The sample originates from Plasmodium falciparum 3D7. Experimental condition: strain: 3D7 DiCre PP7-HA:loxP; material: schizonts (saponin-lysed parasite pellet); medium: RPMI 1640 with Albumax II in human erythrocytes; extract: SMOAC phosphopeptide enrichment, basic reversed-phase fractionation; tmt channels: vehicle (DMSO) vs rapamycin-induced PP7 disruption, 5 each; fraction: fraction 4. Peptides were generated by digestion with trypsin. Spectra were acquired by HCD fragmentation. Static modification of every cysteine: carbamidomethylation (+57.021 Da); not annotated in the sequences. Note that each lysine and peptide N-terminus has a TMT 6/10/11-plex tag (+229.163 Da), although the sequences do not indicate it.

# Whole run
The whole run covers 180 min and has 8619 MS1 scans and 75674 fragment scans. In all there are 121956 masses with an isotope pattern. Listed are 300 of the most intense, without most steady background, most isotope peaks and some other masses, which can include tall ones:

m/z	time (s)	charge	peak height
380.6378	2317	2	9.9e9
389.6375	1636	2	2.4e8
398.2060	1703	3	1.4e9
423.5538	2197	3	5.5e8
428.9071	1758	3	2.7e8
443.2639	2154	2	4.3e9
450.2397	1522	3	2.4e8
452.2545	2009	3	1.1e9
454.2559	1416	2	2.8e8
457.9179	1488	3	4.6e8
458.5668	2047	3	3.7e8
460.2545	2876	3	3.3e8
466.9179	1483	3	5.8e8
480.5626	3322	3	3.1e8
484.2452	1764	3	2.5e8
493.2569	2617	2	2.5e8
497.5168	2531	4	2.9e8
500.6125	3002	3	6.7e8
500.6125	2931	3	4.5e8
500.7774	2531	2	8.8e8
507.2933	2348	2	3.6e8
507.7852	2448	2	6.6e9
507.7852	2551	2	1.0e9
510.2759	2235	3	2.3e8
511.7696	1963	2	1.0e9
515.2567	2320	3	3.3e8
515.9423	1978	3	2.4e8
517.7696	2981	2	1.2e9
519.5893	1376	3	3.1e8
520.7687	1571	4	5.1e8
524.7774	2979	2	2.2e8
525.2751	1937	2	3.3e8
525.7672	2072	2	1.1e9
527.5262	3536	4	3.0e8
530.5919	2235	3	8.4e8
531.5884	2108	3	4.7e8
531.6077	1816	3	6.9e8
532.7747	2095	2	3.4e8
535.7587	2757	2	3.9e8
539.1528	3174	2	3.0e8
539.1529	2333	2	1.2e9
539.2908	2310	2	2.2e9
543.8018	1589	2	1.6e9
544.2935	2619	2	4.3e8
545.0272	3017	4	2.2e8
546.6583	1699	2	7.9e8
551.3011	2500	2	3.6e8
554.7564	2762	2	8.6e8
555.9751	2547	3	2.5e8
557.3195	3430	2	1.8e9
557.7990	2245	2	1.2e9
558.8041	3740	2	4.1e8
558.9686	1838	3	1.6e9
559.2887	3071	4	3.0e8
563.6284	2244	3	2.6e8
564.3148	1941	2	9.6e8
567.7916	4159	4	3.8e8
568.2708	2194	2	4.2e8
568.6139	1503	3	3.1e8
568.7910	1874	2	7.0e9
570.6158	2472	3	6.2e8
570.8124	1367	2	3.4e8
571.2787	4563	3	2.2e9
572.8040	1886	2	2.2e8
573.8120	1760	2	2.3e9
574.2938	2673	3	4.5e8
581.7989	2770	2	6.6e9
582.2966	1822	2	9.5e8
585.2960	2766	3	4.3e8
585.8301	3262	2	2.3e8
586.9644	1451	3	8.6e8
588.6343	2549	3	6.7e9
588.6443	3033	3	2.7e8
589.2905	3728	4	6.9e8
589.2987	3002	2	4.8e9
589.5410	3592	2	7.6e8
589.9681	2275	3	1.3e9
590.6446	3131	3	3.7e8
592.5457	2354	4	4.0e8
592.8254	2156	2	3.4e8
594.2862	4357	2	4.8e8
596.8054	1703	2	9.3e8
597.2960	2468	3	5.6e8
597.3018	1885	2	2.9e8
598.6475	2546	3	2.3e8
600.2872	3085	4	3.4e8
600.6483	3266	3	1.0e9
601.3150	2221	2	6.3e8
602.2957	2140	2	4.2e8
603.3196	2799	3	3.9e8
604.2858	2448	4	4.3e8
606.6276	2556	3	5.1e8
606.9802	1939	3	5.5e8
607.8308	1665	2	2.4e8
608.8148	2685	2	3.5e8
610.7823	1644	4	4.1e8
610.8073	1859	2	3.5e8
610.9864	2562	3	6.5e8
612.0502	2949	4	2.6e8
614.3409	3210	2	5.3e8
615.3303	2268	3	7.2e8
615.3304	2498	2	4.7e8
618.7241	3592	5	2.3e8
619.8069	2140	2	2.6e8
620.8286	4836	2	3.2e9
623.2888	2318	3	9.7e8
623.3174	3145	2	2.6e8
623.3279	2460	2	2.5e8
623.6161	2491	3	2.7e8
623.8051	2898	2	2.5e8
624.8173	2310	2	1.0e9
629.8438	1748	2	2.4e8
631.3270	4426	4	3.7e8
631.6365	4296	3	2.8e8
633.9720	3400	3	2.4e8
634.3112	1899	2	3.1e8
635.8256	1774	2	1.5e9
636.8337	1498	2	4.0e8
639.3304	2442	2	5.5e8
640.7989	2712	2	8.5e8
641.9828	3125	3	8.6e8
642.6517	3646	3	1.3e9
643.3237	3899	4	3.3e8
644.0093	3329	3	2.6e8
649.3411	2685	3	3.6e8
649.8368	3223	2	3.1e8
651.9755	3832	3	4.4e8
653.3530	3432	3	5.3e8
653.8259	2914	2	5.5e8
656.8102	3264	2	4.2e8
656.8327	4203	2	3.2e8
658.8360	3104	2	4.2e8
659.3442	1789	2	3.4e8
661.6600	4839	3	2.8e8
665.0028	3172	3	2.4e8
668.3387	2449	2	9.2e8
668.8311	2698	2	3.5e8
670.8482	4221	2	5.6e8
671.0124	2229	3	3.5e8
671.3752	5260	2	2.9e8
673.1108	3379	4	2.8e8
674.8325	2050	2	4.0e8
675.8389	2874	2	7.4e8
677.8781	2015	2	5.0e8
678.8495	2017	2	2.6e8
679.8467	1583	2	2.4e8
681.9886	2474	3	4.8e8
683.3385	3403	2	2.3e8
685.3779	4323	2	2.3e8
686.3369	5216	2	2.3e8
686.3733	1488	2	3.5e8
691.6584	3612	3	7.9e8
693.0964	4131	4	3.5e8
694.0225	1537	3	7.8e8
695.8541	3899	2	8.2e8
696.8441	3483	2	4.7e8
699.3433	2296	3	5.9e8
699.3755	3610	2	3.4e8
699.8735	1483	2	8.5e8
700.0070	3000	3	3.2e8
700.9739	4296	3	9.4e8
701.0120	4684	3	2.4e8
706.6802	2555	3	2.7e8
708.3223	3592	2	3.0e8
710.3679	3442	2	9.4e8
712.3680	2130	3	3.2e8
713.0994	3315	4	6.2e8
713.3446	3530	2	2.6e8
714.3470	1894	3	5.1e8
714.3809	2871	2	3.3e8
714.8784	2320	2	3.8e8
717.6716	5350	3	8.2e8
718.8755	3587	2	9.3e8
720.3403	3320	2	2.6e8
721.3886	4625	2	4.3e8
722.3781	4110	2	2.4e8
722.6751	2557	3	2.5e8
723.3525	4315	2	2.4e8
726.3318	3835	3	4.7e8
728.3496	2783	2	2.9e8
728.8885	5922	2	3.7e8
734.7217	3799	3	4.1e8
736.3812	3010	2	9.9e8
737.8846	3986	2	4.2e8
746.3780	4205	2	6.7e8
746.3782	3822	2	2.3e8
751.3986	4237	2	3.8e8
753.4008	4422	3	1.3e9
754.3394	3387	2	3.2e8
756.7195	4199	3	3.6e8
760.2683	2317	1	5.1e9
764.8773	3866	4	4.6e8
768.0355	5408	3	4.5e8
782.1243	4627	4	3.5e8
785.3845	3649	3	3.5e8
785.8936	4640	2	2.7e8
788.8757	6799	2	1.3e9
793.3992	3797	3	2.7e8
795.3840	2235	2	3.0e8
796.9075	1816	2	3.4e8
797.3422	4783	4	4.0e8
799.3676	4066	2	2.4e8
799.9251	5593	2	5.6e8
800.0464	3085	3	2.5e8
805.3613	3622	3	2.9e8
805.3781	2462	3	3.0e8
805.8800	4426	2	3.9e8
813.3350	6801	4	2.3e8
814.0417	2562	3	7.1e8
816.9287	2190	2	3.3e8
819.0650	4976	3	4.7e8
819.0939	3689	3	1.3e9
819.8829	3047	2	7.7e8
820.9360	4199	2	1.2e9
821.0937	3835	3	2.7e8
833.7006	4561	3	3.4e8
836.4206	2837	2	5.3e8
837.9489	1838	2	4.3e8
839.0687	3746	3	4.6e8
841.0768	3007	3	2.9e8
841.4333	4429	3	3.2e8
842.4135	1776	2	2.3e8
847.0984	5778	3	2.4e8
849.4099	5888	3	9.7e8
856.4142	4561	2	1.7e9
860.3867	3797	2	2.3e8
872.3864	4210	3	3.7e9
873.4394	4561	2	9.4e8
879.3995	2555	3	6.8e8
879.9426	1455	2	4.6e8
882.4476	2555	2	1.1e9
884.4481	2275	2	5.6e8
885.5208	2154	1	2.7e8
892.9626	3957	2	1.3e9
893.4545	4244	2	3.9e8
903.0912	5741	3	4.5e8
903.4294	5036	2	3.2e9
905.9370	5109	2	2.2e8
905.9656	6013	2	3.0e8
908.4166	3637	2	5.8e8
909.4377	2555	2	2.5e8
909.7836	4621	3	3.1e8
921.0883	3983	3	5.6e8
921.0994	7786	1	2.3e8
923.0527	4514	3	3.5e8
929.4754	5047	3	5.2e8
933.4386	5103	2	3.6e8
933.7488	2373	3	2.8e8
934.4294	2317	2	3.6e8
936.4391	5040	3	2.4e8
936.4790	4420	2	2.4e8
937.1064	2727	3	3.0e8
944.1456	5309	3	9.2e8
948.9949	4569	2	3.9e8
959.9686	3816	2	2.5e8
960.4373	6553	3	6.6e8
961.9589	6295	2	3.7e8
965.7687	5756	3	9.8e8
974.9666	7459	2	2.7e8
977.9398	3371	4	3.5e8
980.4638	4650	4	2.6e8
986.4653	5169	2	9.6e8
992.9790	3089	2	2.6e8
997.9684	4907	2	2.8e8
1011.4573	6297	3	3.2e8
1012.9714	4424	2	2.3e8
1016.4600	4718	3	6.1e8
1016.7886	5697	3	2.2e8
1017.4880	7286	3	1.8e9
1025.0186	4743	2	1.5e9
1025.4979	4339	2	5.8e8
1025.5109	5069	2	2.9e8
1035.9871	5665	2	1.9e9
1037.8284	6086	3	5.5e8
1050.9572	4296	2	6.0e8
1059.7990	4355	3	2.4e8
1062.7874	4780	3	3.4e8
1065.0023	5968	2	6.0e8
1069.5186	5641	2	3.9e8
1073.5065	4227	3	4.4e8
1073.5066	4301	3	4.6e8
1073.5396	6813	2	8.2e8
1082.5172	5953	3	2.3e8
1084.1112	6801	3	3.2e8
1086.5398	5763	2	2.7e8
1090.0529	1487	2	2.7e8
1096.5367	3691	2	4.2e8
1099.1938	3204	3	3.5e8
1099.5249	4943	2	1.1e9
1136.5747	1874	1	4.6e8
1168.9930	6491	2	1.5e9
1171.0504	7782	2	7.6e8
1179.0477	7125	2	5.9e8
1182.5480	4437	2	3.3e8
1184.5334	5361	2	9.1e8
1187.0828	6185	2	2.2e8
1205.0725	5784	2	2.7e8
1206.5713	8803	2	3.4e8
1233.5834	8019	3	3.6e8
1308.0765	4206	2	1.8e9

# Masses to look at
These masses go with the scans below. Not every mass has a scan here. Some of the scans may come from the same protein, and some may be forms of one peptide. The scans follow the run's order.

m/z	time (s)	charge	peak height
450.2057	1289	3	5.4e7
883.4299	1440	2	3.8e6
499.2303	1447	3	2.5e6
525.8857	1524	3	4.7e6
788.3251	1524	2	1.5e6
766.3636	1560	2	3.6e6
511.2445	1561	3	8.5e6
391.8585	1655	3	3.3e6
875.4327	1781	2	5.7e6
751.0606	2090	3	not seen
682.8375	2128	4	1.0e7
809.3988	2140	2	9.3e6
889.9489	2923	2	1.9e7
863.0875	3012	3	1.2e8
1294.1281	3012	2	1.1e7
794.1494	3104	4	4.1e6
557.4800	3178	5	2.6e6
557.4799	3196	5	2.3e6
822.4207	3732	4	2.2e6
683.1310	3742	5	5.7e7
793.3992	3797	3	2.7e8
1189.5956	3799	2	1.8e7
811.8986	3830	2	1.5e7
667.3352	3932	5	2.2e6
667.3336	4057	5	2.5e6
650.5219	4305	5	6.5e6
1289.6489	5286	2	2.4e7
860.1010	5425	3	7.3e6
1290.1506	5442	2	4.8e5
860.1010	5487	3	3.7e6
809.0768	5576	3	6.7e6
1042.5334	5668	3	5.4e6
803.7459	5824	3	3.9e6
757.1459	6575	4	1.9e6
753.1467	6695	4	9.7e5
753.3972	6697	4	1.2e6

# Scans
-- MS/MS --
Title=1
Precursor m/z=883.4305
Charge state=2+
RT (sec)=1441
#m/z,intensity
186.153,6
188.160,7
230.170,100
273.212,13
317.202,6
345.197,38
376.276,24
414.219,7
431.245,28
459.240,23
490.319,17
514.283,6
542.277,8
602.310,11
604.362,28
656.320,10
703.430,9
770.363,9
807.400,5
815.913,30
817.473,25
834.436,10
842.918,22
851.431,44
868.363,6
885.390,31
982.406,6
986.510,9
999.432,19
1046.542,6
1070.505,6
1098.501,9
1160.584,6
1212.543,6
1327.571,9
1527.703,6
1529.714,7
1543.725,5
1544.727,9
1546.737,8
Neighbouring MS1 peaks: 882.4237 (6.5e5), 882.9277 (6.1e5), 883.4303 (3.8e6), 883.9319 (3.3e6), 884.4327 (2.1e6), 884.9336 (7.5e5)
Top hit: DNM(ox)NNDNVNNK - 0.99
Protein: peptidylprolyl isomerase (PF3D7_0812500, Q8IAW1)
Fragment ions: 230.170 whole tag, 851.431 parent-64(2+), 345.197 b1, 885.390 b6-64, 604.362 y3, 431.245 a2, 817.473 y5, 376.276 y1, 459.240 b2, 999.432 b7-64, 490.319 y2, 656.320 b4-64, 770.363 b5-64, 703.430 y4, 1098.501 b8-64, 542.277 b3-64, 317.202 a1, 1212.543 b9-64, 1046.542 y7, 1160.584 y8

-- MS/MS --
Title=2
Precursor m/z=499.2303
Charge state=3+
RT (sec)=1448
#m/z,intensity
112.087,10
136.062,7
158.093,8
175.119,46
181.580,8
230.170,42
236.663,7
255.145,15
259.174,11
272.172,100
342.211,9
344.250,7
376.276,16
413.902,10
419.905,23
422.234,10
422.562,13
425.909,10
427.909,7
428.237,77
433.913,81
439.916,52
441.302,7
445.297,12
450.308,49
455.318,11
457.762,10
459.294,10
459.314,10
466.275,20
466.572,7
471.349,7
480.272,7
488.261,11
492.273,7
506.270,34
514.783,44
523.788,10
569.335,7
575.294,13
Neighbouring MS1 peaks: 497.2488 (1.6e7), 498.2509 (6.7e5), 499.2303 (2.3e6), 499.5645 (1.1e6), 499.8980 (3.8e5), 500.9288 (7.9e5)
Top hit: RNS(ph)RSFS(ph)PR - 0.80; else RNS(ph)RS(ph)FSPR - 0.15; else RNSRS(ph)FS(ph)PR - 0.05
The fragments leave the site open.
Protein: peptidylprolyl isomerase (PF3D7_0812500, Q8IAW1)
Fragment ions, assuming the first: 272.172 y2, 175.119 y1, 230.170 whole tag, 255.145 y2-17, 575.294 y5-98, 488.261 y4-98, 112.087 immonium R-17, 158.093 y1-17, 480.272 b6-98(2+), 466.572 parent-98(3+), 569.335 b3-98

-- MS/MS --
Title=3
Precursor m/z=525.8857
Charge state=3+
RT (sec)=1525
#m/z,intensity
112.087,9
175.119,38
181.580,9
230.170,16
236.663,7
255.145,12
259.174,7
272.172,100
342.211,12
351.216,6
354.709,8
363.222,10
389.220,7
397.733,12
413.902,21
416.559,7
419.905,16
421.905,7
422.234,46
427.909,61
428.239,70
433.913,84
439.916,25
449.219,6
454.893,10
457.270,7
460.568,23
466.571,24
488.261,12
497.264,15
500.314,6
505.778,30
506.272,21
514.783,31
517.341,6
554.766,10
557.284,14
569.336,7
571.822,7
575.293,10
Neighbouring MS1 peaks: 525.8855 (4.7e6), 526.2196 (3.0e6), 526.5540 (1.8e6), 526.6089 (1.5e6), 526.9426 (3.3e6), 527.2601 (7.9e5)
Top hit: RNS(ph)RS(ph)FS(ph)PR - 0.95
Protein: peptidylprolyl isomerase (PF3D7_0812500, Q8IAW1)
Fragment ions: 272.172 y2, 175.119 y1, 230.170 whole tag, 488.261 y4-98, 255.145 y2-17, 363.222 b4-98(2+), 112.087 immonium R-17, 569.336 b3-98, 500.314 b2

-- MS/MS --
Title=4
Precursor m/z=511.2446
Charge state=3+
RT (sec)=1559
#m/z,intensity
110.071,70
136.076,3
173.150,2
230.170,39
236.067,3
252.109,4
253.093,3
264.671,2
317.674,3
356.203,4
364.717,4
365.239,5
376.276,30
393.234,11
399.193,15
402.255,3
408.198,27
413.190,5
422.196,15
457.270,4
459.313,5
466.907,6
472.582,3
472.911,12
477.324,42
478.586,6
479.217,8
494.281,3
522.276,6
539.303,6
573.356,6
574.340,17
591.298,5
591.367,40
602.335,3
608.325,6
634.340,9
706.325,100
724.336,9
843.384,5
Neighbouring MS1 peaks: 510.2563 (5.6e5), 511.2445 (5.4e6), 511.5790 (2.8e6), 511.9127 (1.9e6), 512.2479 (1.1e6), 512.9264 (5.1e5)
Top hit: YES(ph)DHNTK - 0.99
Protein: peptidylprolyl isomerase (PF3D7_0812500, Q8IAW1)
Fragment ions: 706.325 b4-98, 110.071 immonium H, 477.324 y2, 591.367 y3, 230.170 whole tag, 376.276 y1, 574.340 y3-17, 422.196 b5-98(2+), 393.234 b1, 479.217 b6-98(2+), 522.276 b2, 573.356 y3-18, 478.586 parent-98(3+), 843.384 b5-98, 365.239 a1, 459.313 y2-18, 591.298 b3-98, 252.109 internal HN, 356.203 y4-17(2+), 364.717 y4(2+), 253.093 internal DH, 136.076 immonium Y, 494.281 a2

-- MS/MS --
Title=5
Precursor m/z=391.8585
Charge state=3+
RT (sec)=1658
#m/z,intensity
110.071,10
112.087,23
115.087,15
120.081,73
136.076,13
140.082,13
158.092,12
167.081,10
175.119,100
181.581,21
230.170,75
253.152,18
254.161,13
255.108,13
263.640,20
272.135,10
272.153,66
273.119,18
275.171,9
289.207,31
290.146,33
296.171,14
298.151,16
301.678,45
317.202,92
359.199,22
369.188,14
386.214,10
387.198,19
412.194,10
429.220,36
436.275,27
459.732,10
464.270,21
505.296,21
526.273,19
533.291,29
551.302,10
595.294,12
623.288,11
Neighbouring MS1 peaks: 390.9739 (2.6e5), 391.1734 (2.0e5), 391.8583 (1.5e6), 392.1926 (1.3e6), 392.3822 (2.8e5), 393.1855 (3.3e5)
Top hit: SFS(ph)PRDR - 0.99
Protein: peptidylprolyl isomerase (PF3D7_0812500, Q8IAW1)
Fragment ions: 175.119 y1, 317.202 b1, 230.170 whole tag, 120.081 immonium F, 272.153 y4(2+), 429.220 y3-17, 290.146 y2, 289.207 a1, 533.291 b3-98, 436.275 a2, 112.087 immonium R-17, 359.199 parent-98(3+), 464.270 b2, 263.640 y4-17(2+), 526.273 y4-17, 273.119 y2-17, 369.188 internal PRD, 254.161 internal PR, 158.092 y1-17, 272.135 y2-18

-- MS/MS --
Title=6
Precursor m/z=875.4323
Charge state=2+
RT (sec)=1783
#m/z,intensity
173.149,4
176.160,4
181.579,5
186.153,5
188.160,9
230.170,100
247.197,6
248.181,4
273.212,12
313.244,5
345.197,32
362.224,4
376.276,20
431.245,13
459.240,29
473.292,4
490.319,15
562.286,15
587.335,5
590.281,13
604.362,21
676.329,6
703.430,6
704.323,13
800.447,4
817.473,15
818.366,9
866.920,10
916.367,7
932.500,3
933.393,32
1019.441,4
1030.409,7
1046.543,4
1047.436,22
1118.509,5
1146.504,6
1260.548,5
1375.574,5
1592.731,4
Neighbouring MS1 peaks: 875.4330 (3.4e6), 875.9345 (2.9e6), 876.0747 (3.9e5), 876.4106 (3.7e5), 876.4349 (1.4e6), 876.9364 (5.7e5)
Against scan 1, this peptide measures about 16.00 Da lighter. Shared peaks include scan 1's b1, b2, y1, y2, y3, y4, y5 and y7.
Top hit: DNMNNDNVNNK - 0.99
Protein: peptidylprolyl isomerase (PF3D7_0812500, Q8IAW1)
Fragment ions: 230.170 whole tag, 345.197 b1, 933.393 b6, 459.240 b2, 1047.436 b7, 604.362 y3, 376.276 y1, 817.473 y5, 562.286 a3, 490.319 y2, 590.281 b3, 431.245 a2, 704.323 b4, 866.920 parent-17(2+), 818.366 b5, 916.367 b6-17, 1030.409 b7-17, 703.430 y4, 1146.504 b8, 676.329 a4, 1118.509 a8, 1260.548 b9, 587.335 y3-17, 800.447 y5-17, 1046.543 y7, 1019.441 a7, 473.292 y2-17, 932.500 y6

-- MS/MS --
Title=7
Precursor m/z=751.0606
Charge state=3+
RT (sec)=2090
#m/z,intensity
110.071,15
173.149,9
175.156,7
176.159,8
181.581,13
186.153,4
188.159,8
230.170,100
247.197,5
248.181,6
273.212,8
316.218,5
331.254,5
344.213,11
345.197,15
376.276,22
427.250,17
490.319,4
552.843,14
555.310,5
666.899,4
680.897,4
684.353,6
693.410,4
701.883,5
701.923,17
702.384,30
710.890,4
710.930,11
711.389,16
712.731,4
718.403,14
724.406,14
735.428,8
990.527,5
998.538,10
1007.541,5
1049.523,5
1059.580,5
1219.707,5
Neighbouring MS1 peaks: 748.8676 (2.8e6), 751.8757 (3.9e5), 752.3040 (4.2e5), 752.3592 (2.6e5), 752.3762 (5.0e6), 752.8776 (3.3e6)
Top hit: NT(ph)QEHIDNEQKK - 0.99
Protein: peptidylprolyl isomerase (PF3D7_0812500, Q8IAW1)
Fragment ions: 230.170 whole tag, 376.276 y1, 427.250 b2-98, 110.071 immonium H, 718.403 parent-98(3+), 552.843 y5(2+), 344.213 b1, 735.428 y8(2+), 684.353 b4-98, 555.310 b3-98, 316.218 a1, 1219.707 y6, 1049.523 b7-98, 666.899 y7(2+)

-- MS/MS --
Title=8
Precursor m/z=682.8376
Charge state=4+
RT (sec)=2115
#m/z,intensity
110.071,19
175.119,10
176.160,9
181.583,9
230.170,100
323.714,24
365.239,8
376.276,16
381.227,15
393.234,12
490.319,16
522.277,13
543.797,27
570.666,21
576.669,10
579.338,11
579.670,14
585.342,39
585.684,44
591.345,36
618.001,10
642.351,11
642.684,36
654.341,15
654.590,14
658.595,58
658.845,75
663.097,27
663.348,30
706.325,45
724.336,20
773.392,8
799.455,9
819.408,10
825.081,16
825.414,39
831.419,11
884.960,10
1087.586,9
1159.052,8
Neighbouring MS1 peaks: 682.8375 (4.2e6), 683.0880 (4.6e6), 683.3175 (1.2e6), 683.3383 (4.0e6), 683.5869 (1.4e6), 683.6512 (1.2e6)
Against scan 4, this peptide measures about 1196.61 Da heavier. Shared peaks include that scan's b1, b2 and y1.
Top hit: YESDHNT(ph)KEPNNDRNK - 0.85; else YES(ph)DHNTKEPNNDRNK - 0.15
The fragments leave the site open.
Protein: peptidylprolyl isomerase (PF3D7_0812500, Q8IAW1)
Fragment ions, assuming the first: 230.170 whole tag, 706.325 b4-18, 543.797 y7(2+), 323.714 y3(2+), 724.336 b4, 110.071 immonium H, 490.319 y2, 376.276 y1, 381.227 y4(2+), 522.277 b2, 393.234 b1, 365.239 a1

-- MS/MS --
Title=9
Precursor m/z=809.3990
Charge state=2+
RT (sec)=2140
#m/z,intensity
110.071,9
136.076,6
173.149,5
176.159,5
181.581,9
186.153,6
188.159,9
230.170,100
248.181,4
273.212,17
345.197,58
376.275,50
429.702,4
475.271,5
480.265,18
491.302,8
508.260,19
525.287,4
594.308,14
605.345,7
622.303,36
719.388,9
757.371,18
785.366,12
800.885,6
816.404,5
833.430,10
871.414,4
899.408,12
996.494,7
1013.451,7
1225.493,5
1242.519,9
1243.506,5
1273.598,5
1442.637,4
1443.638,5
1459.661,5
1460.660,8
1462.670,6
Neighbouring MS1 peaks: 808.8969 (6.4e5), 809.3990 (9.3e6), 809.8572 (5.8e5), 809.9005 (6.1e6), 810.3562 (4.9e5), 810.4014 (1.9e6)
Top hit: DYNYNNNDK - 0.99
Protein: peptidylprolyl isomerase (PF3D7_0812500, Q8IAW1)
Fragment ions: 230.170 whole tag, 345.197 b1, 376.275 y1, 622.303 b3, 508.260 b2, 480.265 a2, 757.371 a4, 594.308 a3, 899.408 b5, 785.366 b4, 833.430 y5, 719.388 y4, 1242.519 b8, 491.302 y2, 605.345 y3, 1013.451 b6, 996.494 y6, 136.076 immonium Y, 800.885 parent-17(2+), 1225.493 b8-17, 816.404 y5-17, 1273.598 y8, 871.414 a5

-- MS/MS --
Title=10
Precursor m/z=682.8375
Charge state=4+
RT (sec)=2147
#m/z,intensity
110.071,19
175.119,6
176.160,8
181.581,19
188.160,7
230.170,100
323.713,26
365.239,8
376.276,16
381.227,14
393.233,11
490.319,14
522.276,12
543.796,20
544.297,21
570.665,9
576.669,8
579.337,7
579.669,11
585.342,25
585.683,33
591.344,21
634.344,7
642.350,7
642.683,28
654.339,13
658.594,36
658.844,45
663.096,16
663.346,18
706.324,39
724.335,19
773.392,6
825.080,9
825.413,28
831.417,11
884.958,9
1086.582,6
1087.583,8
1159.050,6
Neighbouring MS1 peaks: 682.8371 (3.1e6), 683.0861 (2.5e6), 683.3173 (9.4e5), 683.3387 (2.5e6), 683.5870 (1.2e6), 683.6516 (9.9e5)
The same precursor as scan 8. The peaks in common include scan 8's b1, b2, b4, y1, y2, y3(2+), y4(2+) and y7(2+).
Top hit: YESDHNT(ph)KEPNNDRNK - 0.85; else YES(ph)DHNTKEPNNDRNK - 0.15
The fragments leave the site open.
Protein: peptidylprolyl isomerase (PF3D7_0812500, Q8IAW1)
Fragment ions, assuming the first: 230.170 whole tag, 706.324 b4-18, 323.713 y3(2+), 544.297 y7(2+) 13C, 543.796 y7(2+), 724.335 b4, 110.071 immonium H, 376.276 y1, 381.227 y4(2+), 490.319 y2, 522.276 b2, 393.233 b1, 1087.583 y7 13C, 365.239 a1, 1086.582 y7

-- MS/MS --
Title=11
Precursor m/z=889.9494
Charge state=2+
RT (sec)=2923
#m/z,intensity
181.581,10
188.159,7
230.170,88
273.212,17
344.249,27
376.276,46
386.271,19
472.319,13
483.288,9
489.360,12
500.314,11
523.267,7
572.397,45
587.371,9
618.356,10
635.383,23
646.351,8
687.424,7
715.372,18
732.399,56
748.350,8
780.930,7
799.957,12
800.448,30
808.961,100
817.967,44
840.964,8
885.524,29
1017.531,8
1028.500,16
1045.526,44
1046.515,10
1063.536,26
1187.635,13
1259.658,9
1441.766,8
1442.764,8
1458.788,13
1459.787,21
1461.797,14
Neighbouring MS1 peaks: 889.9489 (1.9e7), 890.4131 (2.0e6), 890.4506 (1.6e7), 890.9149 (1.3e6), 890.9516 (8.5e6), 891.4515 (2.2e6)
Top hit: RNYS(ph)PTDM(ox)IK - 0.65; else RNYSPT(ph)DM(ox)IK - 0.30
The fragments leave the site open.
Protein: peptidylprolyl isomerase (PF3D7_0812500, Q8IAW1)
Fragment ions, assuming the first: 230.170 whole tag, 732.399 b4-98, 376.276 y1, 572.397 y3-64, 1045.526 b7-98, 885.524 y6-64, 635.383 a3, 386.271 b1, 472.319 a2, 489.360 y2, 500.314 b2, 483.288 b2-17, 646.351 b3-17, 840.964 parent-98(2+), 687.424 y4-64, 523.267 b7-98(2+)

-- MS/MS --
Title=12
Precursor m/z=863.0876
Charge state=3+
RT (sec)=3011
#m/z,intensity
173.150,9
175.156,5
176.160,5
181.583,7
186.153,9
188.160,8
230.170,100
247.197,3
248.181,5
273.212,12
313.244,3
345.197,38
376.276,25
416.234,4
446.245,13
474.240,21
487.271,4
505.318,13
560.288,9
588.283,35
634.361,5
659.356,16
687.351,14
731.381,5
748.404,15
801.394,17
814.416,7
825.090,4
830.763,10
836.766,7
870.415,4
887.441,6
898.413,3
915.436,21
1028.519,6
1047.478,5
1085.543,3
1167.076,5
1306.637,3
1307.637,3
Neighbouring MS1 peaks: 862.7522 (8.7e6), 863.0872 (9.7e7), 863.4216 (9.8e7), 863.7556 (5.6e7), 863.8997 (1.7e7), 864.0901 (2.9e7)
Top hit: DENVNNIGKS(ph)DDNEEK - 0.99
Protein: peptidylprolyl isomerase (PF3D7_0812500, Q8IAW1)
Fragment ions: 230.170 whole tag, 345.197 b1, 588.283 b3, 376.276 y1, 474.240 b2, 915.436 b6, 801.394 b5, 659.356 a4, 748.404 y4, 687.351 b4, 446.245 a2, 505.318 y2, 560.288 a3, 887.441 a6, 1028.519 b7, 731.381 y4-17, 634.361 y3, 1047.478 y7-98, 898.413 b6-17, 1085.543 b8

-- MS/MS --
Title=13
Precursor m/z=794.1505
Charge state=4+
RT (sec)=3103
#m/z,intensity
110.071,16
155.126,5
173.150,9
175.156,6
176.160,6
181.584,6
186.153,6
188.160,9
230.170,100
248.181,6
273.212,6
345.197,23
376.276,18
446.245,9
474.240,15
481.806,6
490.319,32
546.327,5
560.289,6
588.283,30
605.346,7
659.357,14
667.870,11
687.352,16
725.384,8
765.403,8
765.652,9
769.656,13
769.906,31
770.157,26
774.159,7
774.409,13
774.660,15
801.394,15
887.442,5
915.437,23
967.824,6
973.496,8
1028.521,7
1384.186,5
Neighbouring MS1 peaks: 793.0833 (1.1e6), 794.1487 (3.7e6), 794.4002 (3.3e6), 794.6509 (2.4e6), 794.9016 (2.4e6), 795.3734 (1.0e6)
Against scan 12, the neutral mass is about 586.33 Da heavier. Recurring here: scan 12's b1, b2, b3, b4, b5, b6, b7 and y1.
Top hit: DENVNNIGKS(ph)DDNEEKDNK - 0.99
Protein: peptidylprolyl isomerase (PF3D7_0812500, Q8IAW1)
Fragment ions: 230.170 whole tag, 490.319 y2, 769.906 parent-98(4+) 13C, 588.283 b3, 770.157 parent-98(4+) 13C2, 915.437 b6, 345.197 b1, 376.276 y1, 687.352 b4, 801.394 b5, 474.240 b2, 659.357 y7-17(2+), 769.656 parent-98(4+), 667.870 y7(2+), 446.245 a2, 725.384 y8(2+), 605.346 y3, 1028.521 b7, 560.289 a3, 481.806 y4(2+), 887.442 a6, 546.327 y5(2+)

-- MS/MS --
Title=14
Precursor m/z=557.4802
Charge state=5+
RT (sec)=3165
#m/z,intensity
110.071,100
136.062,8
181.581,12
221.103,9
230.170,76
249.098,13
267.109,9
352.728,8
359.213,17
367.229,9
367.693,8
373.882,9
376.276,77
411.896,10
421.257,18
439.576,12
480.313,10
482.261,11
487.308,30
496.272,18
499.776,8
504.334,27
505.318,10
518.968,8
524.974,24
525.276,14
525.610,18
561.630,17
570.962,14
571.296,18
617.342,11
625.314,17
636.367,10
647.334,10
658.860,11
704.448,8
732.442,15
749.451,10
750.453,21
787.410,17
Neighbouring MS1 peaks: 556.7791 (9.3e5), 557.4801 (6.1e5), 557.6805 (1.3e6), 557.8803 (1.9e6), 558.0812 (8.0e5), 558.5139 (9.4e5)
Top hit: EHEHKNT(ph)QEHIDNEQK - 0.99
Protein: peptidylprolyl isomerase (PF3D7_0812500, Q8IAW1)
Fragment ions: 110.071 immonium H, 376.276 y1, 230.170 whole tag, 487.308 y2-17, 504.334 y2, 496.272 b2, 787.410 b9-98(2+), 359.213 b1, 625.314 b3, 249.098 internal HE-18, 617.342 b6(2+), 658.860 b7-98(2+), 411.896 b6(3+), 267.109 internal HE, 373.882 b5(3+)

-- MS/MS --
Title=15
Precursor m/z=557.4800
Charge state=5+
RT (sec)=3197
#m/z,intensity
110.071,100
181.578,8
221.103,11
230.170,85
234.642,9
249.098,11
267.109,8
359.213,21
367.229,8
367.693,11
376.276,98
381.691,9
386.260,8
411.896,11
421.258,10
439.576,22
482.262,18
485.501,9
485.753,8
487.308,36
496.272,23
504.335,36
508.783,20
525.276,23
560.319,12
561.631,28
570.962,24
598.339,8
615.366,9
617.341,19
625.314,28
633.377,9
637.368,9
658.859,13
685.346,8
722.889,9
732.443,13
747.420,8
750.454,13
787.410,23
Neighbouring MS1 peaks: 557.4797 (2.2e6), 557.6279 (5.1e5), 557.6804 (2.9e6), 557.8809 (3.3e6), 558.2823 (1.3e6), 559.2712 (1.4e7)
The same precursor as scan 14. The peaks in common include that scan's b1, b2, b3, b6(2+), b6(3+), y1 and y2.
Top hit: EHEHKNT(ph)QEHIDNEQK - 0.99
Protein: peptidylprolyl isomerase (PF3D7_0812500, Q8IAW1)
Fragment ions: 110.071 immonium H, 376.276 y1, 230.170 whole tag, 487.308 y2-17, 504.335 y2, 625.314 b3, 787.410 b9-98(2+), 496.272 b2, 359.213 b1, 617.341 b6(2+), 658.859 b7-98(2+), 560.319 b5(2+), 411.896 b6(3+), 249.098 internal HE-18, 722.889 b8-98(2+), 381.691 b4(2+), 633.377 y3, 615.366 y3-18, 267.109 internal HE, 747.420 y4, 685.346 y9(2+)

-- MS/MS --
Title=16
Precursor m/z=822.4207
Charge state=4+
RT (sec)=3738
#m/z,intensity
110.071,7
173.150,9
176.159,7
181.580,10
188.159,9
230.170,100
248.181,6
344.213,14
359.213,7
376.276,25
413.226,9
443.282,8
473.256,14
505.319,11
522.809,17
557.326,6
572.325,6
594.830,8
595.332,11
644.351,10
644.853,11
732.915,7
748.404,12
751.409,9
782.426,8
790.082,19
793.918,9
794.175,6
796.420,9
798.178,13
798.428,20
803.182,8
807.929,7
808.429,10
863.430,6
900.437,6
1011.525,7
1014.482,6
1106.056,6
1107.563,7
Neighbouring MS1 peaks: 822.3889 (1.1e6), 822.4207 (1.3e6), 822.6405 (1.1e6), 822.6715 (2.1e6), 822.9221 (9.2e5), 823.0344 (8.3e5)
Against scan 12, this peptide measures about 699.41 Da heavier. Shared peaks include that scan's y1, y2 and y4.
Top hit: NEVKDENVNNIGKS(ph)DDNEEK - 0.99
Protein: peptidylprolyl isomerase (PF3D7_0812500, Q8IAW1)
Fragment ions: 230.170 whole tag, 376.276 y1, 522.809 b5(2+), 344.213 b1, 473.256 b2, 748.404 y4, 644.853 b7(2+) 13C, 505.319 y2, 644.351 b7(2+), 808.429 b10(2+) 13C, 807.929 b10(2+), 863.430 y5, 572.325 b3

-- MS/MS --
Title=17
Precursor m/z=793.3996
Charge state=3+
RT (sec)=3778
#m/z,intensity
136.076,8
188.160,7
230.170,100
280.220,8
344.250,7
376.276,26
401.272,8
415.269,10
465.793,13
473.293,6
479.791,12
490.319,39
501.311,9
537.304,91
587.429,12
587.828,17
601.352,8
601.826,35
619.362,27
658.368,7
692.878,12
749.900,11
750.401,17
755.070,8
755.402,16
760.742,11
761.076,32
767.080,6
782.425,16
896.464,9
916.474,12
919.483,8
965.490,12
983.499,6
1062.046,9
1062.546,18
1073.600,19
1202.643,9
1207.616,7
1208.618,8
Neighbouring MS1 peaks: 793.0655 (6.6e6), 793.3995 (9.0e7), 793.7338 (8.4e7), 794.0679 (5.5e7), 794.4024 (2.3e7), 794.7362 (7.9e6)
Top hit: KQNEDEIS(ph)NYENK - 0.99
Protein: peptidylprolyl isomerase (PF3D7_0812500, Q8IAW1)
Fragment ions: 230.170 whole tag, 537.304 b5(2+), 490.319 y2, 601.826 b6(2+), 619.362 y3, 376.276 y1, 1073.600 b5, 750.401 b9-98(2+) 13C, 782.425 y4, 587.429 b1, 479.791 b4(2+), 692.878 b8-98(2+), 965.490 y6-98, 749.900 b9-98(2+), 760.742 parent-98(3+), 415.269 b3(2+), 896.464 y5, 1202.643 b6, 601.352 y3-18, 136.076 immonium Y, 1208.618 y8-98 13C, 1207.616 y8-98, 658.368 b7(2+), 473.293 y2-17

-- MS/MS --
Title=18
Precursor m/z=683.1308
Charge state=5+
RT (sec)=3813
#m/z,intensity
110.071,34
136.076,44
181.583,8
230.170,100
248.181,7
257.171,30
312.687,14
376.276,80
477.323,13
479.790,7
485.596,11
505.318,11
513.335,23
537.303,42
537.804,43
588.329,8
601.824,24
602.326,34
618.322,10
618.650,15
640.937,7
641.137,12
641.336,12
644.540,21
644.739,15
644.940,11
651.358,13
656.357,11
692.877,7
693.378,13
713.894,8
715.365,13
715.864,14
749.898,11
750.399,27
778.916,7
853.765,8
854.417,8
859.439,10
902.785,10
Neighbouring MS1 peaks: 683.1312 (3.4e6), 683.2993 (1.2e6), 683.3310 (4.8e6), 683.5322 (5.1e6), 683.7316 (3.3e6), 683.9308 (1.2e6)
Against scan 17, this peptide measures about 1033.44 Da heavier. The peaks in common include scan 17's b4(2+), b5(2+), b6(2+) and y1.
Top hit: KQNEDEIS(ph)NYENKT(ph)NDEHK - 0.60; else KQNEDEIS(ph)NY(ph)ENKTNDEHK - 0.30
The fragments leave the site open.
Protein: peptidylprolyl isomerase (PF3D7_0812500, Q8IAW1)
Fragment ions, assuming the first: 230.170 whole tag, 376.276 y1, 136.076 immonium Y, 537.804 b5(2+) 13C, 537.303 b5(2+), 602.326 b6(2+) 13C, 110.071 immonium H, 257.171 y2(2+), 601.824 b6(2+), 513.335 y2, 312.687 y3-18(2+), 749.898 b9-98(2+), 854.417 y5-17, 479.790 b4(2+), 692.877 b8-98(2+)

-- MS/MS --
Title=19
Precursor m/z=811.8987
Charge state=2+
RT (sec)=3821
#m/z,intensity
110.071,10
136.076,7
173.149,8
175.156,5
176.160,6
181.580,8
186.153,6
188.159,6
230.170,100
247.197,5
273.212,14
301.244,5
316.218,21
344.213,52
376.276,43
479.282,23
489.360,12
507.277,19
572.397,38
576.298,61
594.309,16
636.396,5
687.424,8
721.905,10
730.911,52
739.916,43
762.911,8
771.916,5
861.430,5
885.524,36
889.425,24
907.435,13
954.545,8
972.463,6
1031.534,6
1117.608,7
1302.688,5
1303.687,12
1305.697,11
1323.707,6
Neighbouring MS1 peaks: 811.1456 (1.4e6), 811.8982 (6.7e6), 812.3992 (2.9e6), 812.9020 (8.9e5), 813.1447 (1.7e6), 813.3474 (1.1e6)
Top hit: NYSPT(ph)DM(ox)IK - 0.80; else NYS(ph)PTDM(ox)IK - 0.20
The fragments leave the site open.
Protein: peptidylprolyl isomerase (PF3D7_0812500, Q8IAW1)
Fragment ions, assuming the first: 230.170 whole tag, 576.298 b3-18, 344.213 b1, 376.276 y1, 572.397 y3-64, 889.425 b6-98, 479.282 a2, 316.218 a1, 507.277 b2, 594.309 b3, 489.360 y2, 762.911 parent-98(2+), 687.424 y4-64, 136.076 immonium Y, 636.396 y3

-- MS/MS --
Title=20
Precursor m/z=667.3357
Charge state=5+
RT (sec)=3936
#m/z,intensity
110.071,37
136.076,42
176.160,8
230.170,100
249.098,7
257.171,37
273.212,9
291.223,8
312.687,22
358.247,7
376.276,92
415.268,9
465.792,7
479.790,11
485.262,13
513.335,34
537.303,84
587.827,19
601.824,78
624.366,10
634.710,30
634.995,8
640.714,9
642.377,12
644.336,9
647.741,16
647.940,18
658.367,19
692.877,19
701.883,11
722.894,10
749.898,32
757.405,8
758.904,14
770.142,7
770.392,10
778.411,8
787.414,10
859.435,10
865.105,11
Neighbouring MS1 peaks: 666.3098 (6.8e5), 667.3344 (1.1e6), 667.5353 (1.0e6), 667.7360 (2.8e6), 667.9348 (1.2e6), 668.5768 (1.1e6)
Top hit: KQNEDEISNYENKT(ph)N(deam)DEHK - 0.25; else KQNEDEISNYEN(deam)KT(ph)NDEHK - 0.25; else KQNEDEISNY(ph)ENKTNDEHK isolated at M+1 - 0.20; else KQNEDEIS(ph)NYENKTNDEHK isolated at M+1 - 0.10
Protein: peptidylprolyl isomerase (PF3D7_0812500, Q8IAW1), if the peptide is right
Fragment ions, assuming the first: 230.170 whole tag, 376.276 y1, 537.303 b5(2+), 601.824 b6(2+), 136.076 immonium Y, 257.171 y2(2+), 110.071 immonium H, 513.335 y2, 749.898 b9-18(2+), 312.687 y3-18(2+), 692.877 b8-18(2+), 658.367 b7(2+), 647.940 parent-98(5+) 13C, 647.741 parent-98(5+), 758.904 b9(2+), 642.377 y3, 701.883 b8(2+), 479.790 b4(2+), 624.366 y3-18, 415.268 b3(2+), 757.405 y4, 778.411 y9-98(2+), 358.247 b2(2+)

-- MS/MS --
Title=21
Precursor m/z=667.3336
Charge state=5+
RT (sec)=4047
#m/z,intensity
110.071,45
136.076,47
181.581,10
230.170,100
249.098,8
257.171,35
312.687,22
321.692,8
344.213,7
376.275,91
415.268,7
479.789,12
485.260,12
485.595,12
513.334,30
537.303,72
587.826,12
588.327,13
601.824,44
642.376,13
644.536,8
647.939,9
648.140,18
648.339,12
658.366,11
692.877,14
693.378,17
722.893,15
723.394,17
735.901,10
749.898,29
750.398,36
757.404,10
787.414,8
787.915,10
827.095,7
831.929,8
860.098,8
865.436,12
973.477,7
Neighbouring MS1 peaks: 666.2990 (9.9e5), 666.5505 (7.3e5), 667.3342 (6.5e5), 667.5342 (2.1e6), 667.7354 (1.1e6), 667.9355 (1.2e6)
Relative to scan 17, this peptide measures about 954.45 Da heavier. The peaks in common include that scan's b3(2+), b4(2+), b5(2+), b6(2+), b7(2+) and y1.
Top hit: KQNEDEISNY(ph)ENKTN(deam)DEHK - 0.80; else KQNEDEISNY(ph)EN(deam)KTNDEHK - 0.10
Protein: peptidylprolyl isomerase (PF3D7_0812500, Q8IAW1)
Fragment ions, assuming the first: 230.170 whole tag, 376.275 y1, 537.303 b5(2+), 136.076 immonium Y, 110.071 immonium H, 601.824 b6(2+), 750.398 b9-18(2+) 13C, 257.171 y2(2+), 513.334 y2, 749.898 b9-18(2+), 312.687 y3-18(2+), 693.378 b8-18(2+) 13C, 723.394 y8(2+) 13C, 722.893 y8(2+), 692.877 b8-18(2+), 642.376 y3, 479.789 b4(2+), 658.366 b7(2+), 787.915 y9(2+) 13C, 757.404 y4, 787.414 y9(2+), 321.692 y3(2+), 973.477 y6, 415.268 b3(2+)

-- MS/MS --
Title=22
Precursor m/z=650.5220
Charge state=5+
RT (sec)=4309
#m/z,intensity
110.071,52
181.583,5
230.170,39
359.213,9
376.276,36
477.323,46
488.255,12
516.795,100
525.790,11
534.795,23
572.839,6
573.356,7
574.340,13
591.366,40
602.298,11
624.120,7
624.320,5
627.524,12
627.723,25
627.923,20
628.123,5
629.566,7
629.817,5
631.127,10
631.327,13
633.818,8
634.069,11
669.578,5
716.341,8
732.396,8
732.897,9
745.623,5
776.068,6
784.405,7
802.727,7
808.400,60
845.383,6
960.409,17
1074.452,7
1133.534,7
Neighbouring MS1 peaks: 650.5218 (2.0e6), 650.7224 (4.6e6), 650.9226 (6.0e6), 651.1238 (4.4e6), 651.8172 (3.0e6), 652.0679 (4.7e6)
Against scan 4, the neutral mass is about 1716.86 Da heavier. Shared peaks include scan 4's y1, y2 and y3.
Top hit: EENNEDNIRVFKYES(ph)DHNTK - 0.80; else EENNEDNIRVFKY(ph)ESDHNTK - 0.20
The fragments leave the site open.
Protein: peptidylprolyl isomerase (PF3D7_0812500, Q8IAW1)
Fragment ions, assuming the first: 110.071 immonium H, 477.323 y2, 591.366 y3, 230.170 whole tag, 376.276 y1, 960.409 b6, 574.340 y3-17, 488.255 b2, 602.298 b3, 359.213 b1, 716.341 b4, 573.356 y3-18, 1074.452 b7, 845.383 b5

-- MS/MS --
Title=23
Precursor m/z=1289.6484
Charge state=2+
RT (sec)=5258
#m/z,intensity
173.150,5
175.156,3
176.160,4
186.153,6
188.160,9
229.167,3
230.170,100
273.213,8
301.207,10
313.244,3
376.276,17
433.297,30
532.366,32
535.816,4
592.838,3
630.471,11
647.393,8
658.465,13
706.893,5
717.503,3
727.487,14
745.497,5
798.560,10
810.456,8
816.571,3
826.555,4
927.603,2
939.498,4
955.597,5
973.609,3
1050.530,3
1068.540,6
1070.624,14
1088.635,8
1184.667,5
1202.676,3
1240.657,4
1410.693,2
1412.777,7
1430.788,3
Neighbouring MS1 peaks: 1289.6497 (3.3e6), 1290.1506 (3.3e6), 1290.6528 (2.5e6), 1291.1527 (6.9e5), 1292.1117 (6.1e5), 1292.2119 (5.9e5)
Top hit: AKS(ph)VEDNLDEEYDVGK - 0.99
Protein: peptidylprolyl isomerase (PF3D7_0812500, Q8IAW1)
Fragment ions: 230.170 whole tag, 532.366 y3, 433.297 y2, 376.276 y1, 1070.624 b6-98, 727.487 b3-98, 658.465 b2, 630.471 a2, 301.207 b1, 647.393 y4, 810.456 y5, 273.213 a1, 1412.777 b9-98, 1068.540 y7, 706.893 b9-98(2+), 1184.667 b7-98, 955.597 b5-98, 826.555 b4-98, 1240.657 parent-98(2+), 939.498 y6, 1050.530 y7-18, 1410.693 y10

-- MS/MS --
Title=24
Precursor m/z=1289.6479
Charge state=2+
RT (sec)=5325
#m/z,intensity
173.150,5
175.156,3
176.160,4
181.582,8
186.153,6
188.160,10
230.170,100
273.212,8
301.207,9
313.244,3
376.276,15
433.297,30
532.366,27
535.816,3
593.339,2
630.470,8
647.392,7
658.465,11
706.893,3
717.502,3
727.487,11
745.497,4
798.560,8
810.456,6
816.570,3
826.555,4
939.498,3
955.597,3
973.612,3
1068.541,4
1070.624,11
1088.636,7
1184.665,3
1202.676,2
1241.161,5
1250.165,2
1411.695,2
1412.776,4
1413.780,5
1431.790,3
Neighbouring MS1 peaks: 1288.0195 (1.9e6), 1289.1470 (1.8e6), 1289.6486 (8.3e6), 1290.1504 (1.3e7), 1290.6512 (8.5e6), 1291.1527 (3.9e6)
The same precursor as scan 23. The peaks in common include scan 23's b2, y1, y2, y3, y4, y5, y6 and y7.
Top hit: AKS(ph)VEDNLDEEYDVGK - 0.99
Protein: peptidylprolyl isomerase (PF3D7_0812500, Q8IAW1)
Fragment ions: 230.170 whole tag, 433.297 y2, 532.366 y3, 376.276 y1, 658.465 b2, 727.487 b3-98, 1070.624 b6-98, 301.207 b1, 630.470 a2, 273.212 a1, 647.392 y4, 810.456 y5, 1413.780 b9-98 13C, 1068.541 y7, 1412.776 b9-98, 826.555 b4-98, 1184.665 b7-98, 706.893 b9-98(2+), 939.498 y6, 955.597 b5-98

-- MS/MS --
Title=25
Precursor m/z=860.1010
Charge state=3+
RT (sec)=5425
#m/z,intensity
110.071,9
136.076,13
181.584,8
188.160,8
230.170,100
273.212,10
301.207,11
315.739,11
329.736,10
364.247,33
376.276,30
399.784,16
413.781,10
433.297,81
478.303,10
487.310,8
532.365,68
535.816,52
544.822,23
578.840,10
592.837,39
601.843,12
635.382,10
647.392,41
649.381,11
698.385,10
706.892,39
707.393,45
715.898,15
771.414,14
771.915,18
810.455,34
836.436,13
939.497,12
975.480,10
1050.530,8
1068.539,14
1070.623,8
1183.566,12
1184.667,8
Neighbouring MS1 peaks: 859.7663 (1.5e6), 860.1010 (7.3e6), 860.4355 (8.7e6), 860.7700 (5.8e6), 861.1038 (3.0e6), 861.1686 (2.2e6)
Same neutral mass as scan 24, in a different charge state, but 2 min later. Shared peaks include that scan's b1, y1, y2, y3, y4, y5, y6 and y7.
Top hit: AKS(ph)VEDNLDEEYDVGK - 0.99
Protein: peptidylprolyl isomerase (PF3D7_0812500, Q8IAW1)
Fragment ions: 230.170 whole tag, 433.297 y2, 532.365 y3, 535.816 b6-98(2+), 707.393 b9-98(2+) 13C, 647.392 y4, 706.892 b9-98(2+), 592.837 b7-98(2+), 810.455 y5, 364.247 b3-98(2+), 376.276 y1, 771.915 b10-98(2+) 13C, 1068.539 y7, 771.414 b10-98(2+), 136.076 immonium Y, 939.497 y6, 1183.566 y8, 301.207 b1, 649.381 b8-98(2+), 413.781 b4-98(2+), 329.736 b2(2+), 478.303 b5-98(2+), 273.212 a1, 1050.530 y7-18, 1070.623 b6-98, 1184.667 b7-98

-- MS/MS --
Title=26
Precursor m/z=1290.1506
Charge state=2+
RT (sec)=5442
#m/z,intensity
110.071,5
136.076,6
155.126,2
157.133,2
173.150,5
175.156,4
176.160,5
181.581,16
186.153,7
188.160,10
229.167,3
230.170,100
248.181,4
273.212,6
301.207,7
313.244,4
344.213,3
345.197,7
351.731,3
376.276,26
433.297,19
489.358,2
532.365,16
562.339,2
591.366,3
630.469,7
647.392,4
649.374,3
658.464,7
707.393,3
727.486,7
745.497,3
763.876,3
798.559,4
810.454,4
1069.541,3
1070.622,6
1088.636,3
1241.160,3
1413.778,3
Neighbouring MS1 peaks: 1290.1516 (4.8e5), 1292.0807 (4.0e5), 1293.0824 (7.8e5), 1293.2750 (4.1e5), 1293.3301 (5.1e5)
Top hit: AKS(ph)VEDNLDEEYDVGK isolated at M+1 - 0.70; else AKSVEDNLDEEY(ph)DVGK isolated at M+1 - 0.25
The fragments leave the site open.
Protein: peptidylprolyl isomerase (PF3D7_0812500, Q8IAW1)
Fragment ions, assuming the first: 230.170 whole tag, 376.276 y1, 433.297 y2, 532.365 y3, 630.469 a2, 301.207 b1, 658.464 b2, 727.486 b3-98, 136.076 immonium Y, 1070.622 b6-98, 273.212 a1, 810.454 y5, 647.392 y4, 649.374 b8-98(2+)

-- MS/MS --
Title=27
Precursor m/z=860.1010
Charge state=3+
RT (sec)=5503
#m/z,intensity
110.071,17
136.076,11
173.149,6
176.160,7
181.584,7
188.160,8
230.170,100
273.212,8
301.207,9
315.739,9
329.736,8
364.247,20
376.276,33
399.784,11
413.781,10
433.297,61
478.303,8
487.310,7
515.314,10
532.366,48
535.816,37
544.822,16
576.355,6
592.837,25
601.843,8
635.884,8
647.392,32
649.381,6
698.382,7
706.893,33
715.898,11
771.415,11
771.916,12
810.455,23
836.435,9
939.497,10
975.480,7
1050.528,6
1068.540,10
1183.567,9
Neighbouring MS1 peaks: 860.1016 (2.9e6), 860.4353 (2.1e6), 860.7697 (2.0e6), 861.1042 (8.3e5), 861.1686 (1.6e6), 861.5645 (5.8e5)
The same precursor as scan 25. Shared peaks include that scan's y1, y2, y3, y4, y5, y6, y7 and y8.
Top hit: AKS(ph)VEDNLDEEYDVGK - 0.99
Protein: peptidylprolyl isomerase (PF3D7_0812500, Q8IAW1)
Fragment ions: 230.170 whole tag, 433.297 y2, 532.366 y3, 535.816 b6-98(2+), 706.893 b9-98(2+), 376.276 y1, 647.392 y4, 592.837 b7-98(2+), 810.455 y5, 364.247 b3-98(2+), 771.916 b10-98(2+) 13C, 771.415 b10-98(2+), 136.076 immonium Y, 1068.540 y7, 939.497 y6, 413.781 b4-98(2+), 301.207 b1, 1183.567 y8, 478.303 b5-98(2+), 329.736 b2(2+), 273.212 a1, 649.381 b8-98(2+), 1050.528 y7-18

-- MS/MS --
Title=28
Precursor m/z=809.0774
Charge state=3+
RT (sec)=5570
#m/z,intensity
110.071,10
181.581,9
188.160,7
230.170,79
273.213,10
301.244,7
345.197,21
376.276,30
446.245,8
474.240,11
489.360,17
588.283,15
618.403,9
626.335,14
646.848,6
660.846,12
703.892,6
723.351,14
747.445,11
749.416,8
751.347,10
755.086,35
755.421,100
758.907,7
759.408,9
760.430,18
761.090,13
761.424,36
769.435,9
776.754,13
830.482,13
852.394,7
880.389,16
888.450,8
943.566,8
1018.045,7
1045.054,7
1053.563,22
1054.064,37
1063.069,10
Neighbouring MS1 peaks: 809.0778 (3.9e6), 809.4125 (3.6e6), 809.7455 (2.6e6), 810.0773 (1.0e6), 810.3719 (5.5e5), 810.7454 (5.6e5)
Top hit: DENYEM(ox)KIT(ph)EELK - 0.99
Protein: peptidylprolyl isomerase (PF3D7_0812500, Q8IAW1)
Fragment ions: 230.170 whole tag, 376.276 y1, 345.197 b1, 489.360 y2, 880.389 b5, 588.283 b3, 723.351 a4, 830.482 y5-98, 747.445 y4, 474.240 b2, 751.347 b4, 618.403 y3, 943.566 y6-98, 446.245 a2, 852.394 a5

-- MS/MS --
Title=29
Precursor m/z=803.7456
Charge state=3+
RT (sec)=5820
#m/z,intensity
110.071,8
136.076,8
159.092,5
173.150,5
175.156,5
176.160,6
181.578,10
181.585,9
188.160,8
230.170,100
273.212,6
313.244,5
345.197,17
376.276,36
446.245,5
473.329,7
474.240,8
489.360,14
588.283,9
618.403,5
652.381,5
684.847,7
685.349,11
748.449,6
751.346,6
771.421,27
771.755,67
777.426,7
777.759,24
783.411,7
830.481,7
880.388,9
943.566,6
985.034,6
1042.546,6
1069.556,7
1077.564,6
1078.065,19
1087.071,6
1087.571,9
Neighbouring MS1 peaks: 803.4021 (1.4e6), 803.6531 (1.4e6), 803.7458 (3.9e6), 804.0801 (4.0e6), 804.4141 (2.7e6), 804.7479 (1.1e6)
Against scan 28, the neutral mass is about 16.00 Da lighter. The peaks in common include scan 28's b1, b2, b3, b4, b5, y1, y2 and y3.
Top hit: DENYEMKIT(ph)EELK - 0.99
Protein: peptidylprolyl isomerase (PF3D7_0812500, Q8IAW1)
Fragment ions: 230.170 whole tag, 376.276 y1, 345.197 b1, 489.360 y2, 685.349 b7(2+) 13C, 880.388 b5, 588.283 b3, 474.240 b2, 136.076 immonium Y, 684.847 b7(2+), 830.481 y5-98, 943.566 y6-98, 751.346 b4, 618.403 y3, 446.245 a2

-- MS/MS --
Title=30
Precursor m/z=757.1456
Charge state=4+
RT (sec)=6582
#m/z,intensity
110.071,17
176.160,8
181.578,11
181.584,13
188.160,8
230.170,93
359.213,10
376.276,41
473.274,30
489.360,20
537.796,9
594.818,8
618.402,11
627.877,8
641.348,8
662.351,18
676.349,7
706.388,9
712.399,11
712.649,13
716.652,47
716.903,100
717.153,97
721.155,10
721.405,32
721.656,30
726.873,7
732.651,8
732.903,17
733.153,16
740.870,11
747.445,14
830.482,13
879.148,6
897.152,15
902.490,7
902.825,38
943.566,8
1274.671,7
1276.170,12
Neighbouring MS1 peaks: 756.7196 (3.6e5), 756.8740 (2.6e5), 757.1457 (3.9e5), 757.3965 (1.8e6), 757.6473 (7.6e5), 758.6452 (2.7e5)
Against scan 28, the neutral mass is about 600.34 Da heavier. Recurring here: that scan's y1, y2, y3 and y4.
Top hit: ENKDENYEM(ox)KIT(ph)EELK - 0.99
Protein: peptidylprolyl isomerase (PF3D7_0812500, Q8IAW1)
Fragment ions: 230.170 whole tag, 376.276 y1, 473.274 b4(2+), 489.360 y2, 662.351 b10(3+), 732.903 parent-98(4+) 13C, 733.153 parent-98(4+) 13C2, 747.445 y4, 830.482 y5-98, 618.402 y3, 740.870 b8(2+), 359.213 b1, 537.796 b5(2+), 594.818 b6(2+), 732.651 parent-98(4+), 943.566 y6-98, 676.349 b7(2+)

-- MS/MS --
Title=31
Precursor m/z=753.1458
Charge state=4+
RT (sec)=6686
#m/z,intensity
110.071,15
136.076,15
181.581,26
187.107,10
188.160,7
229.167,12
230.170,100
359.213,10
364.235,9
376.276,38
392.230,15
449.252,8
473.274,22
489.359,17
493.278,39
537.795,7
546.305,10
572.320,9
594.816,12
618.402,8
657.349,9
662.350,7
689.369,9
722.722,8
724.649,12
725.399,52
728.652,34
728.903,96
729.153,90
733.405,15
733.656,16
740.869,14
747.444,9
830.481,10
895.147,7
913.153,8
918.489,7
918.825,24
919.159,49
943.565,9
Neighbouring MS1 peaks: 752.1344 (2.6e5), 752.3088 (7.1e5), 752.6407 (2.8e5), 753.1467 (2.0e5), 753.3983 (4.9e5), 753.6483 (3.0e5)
Against scan 30, the neutral mass is about 16.00 Da lighter. Recurring here: that scan's b4(2+), b5(2+), b6(2+), b8(2+), y1, y2, y3 and y4.
Top hit: ENKDENYEMKIT(ph)EELK - 0.98
Protein: peptidylprolyl isomerase (PF3D7_0812500, Q8IAW1)
Fragment ions: 230.170 whole tag, 728.903 parent-98(4+) 13C, 729.153 parent-98(4+) 13C2, 376.276 y1, 728.652 parent-98(4+), 473.274 b4(2+), 489.359 y2, 136.076 immonium Y, 740.869 b8(2+), 594.816 b6(2+), 359.213 b1, 830.481 y5-98, 943.565 y6-98, 747.444 y4, 618.402 y3, 537.795 b5(2+)

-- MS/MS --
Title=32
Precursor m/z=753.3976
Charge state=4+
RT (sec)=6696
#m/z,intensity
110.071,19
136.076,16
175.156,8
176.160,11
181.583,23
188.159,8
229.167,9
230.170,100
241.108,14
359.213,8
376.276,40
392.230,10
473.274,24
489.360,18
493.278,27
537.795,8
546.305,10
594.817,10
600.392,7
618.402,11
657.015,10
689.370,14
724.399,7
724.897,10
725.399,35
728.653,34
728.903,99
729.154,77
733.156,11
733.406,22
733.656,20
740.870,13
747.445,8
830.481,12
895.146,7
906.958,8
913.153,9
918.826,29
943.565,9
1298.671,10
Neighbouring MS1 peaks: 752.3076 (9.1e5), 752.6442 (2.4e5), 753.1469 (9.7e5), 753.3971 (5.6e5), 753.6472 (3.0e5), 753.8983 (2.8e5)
Top hit: ENKDENYEMKIT(ph)EELK isolated at M+1 - 0.99
Protein: peptidylprolyl isomerase (PF3D7_0812500, Q8IAW1)
Fragment ions: 230.170 whole tag, 728.903 parent-98(4+) 13C, 729.154 parent-98(4+) 13C2, 376.276 y1, 728.653 parent-98(4+), 473.274 b4(2+), 489.360 y2, 136.076 immonium Y, 740.870 b8(2+), 830.481 y5-98, 618.402 y3, 657.015 b10(3+), 594.817 b6(2+), 943.565 y6-98, 747.445 y4, 359.213 b1, 537.795 b5(2+), 600.392 y3-18

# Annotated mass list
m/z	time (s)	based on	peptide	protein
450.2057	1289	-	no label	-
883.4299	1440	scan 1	DNM(ox)NNDNVNNK	peptidylprolyl isomerase (Q8IAW1)
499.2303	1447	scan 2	RNS(ph)RSFS(ph)PR (site uncertain)	peptidylprolyl isomerase (Q8IAW1)
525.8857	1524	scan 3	RNS(ph)RS(ph)FS(ph)PR	peptidylprolyl isomerase (Q8IAW1)
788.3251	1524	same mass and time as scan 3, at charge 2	RNS(ph)RS(ph)FS(ph)PR	peptidylprolyl isomerase (Q8IAW1)
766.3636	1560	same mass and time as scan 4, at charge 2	YES(ph)DHNTK	peptidylprolyl isomerase (Q8IAW1)
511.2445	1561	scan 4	YES(ph)DHNTK	peptidylprolyl isomerase (Q8IAW1)
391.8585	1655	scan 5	SFS(ph)PRDR	peptidylprolyl isomerase (Q8IAW1)
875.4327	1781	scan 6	DNMNNDNVNNK	peptidylprolyl isomerase (Q8IAW1)
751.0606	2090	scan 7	NT(ph)QEHIDNEQKK	peptidylprolyl isomerase (Q8IAW1)
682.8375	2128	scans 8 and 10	YESDHNT(ph)KEPNNDRNK (site uncertain)	peptidylprolyl isomerase (Q8IAW1)
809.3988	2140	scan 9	DYNYNNNDK	peptidylprolyl isomerase (Q8IAW1)
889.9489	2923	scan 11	RNYS(ph)PTDM(ox)IK (site uncertain)	peptidylprolyl isomerase (Q8IAW1)
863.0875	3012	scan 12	DENVNNIGKS(ph)DDNEEK	peptidylprolyl isomerase (Q8IAW1)
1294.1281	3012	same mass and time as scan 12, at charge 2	DENVNNIGKS(ph)DDNEEK	peptidylprolyl isomerase (Q8IAW1)
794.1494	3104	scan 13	DENVNNIGKS(ph)DDNEEKDNK	peptidylprolyl isomerase (Q8IAW1)
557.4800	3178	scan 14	EHEHKNT(ph)QEHIDNEQK	peptidylprolyl isomerase (Q8IAW1)
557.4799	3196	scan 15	EHEHKNT(ph)QEHIDNEQK	peptidylprolyl isomerase (Q8IAW1)
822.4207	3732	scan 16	NEVKDENVNNIGKS(ph)DDNEEK	peptidylprolyl isomerase (Q8IAW1)
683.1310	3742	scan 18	KQNEDEIS(ph)NYENKT(ph)NDEHK (site uncertain)	peptidylprolyl isomerase (Q8IAW1)
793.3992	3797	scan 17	KQNEDEIS(ph)NYENK	peptidylprolyl isomerase (Q8IAW1)
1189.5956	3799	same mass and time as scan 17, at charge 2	KQNEDEIS(ph)NYENK	peptidylprolyl isomerase (Q8IAW1)
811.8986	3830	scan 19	NYSPT(ph)DM(ox)IK (site uncertain)	peptidylprolyl isomerase (Q8IAW1)
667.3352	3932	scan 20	KQNEDEISNYENKT(ph)N(deam)DEHK (only a guess)	peptidylprolyl isomerase (Q8IAW1), if the peptide is right
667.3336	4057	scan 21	KQNEDEISNY(ph)ENKTN(deam)DEHK (uncertain)	peptidylprolyl isomerase (Q8IAW1)
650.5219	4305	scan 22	EENNEDNIRVFKYES(ph)DHNTK (site uncertain)	peptidylprolyl isomerase (Q8IAW1)
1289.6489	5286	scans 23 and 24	AKS(ph)VEDNLDEEYDVGK	peptidylprolyl isomerase (Q8IAW1)
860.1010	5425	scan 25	AKS(ph)VEDNLDEEYDVGK	peptidylprolyl isomerase (Q8IAW1)
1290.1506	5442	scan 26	AKS(ph)VEDNLDEEYDVGK isolated at M+1 (site uncertain)	peptidylprolyl isomerase (Q8IAW1)
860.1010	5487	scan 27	AKS(ph)VEDNLDEEYDVGK	peptidylprolyl isomerase (Q8IAW1)
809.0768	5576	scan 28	DENYEM(ox)KIT(ph)EELK	peptidylprolyl isomerase (Q8IAW1)
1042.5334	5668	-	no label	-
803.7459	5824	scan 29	DENYEMKIT(ph)EELK	peptidylprolyl isomerase (Q8IAW1)
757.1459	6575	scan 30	ENKDENYEM(ox)KIT(ph)EELK	peptidylprolyl isomerase (Q8IAW1)
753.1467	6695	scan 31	ENKDENYEMKIT(ph)EELK	peptidylprolyl isomerase (Q8IAW1)
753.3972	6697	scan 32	ENKDENYEMKIT(ph)EELK isolated at M+1	peptidylprolyl isomerase (Q8IAW1)

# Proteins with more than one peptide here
- Scans 1, 2, 3, 4, 5, 6, 7, 8, 9, 10, 11, 12, 13, 14, 15, 16, 17, 18, 19, 21, 22, 23, 24, 25, 26, 27, 28, 29, 30, 31 and 32: 19 peptides of peptidylprolyl isomerase (PF3D7_0812500, Q8IAW1). These scans cover residues 48-63, 112-150, 266-276, 288-315, 348-356, 411-420, 427-437 and 455-489 of its 958 residues. Scan 20 may belong here too.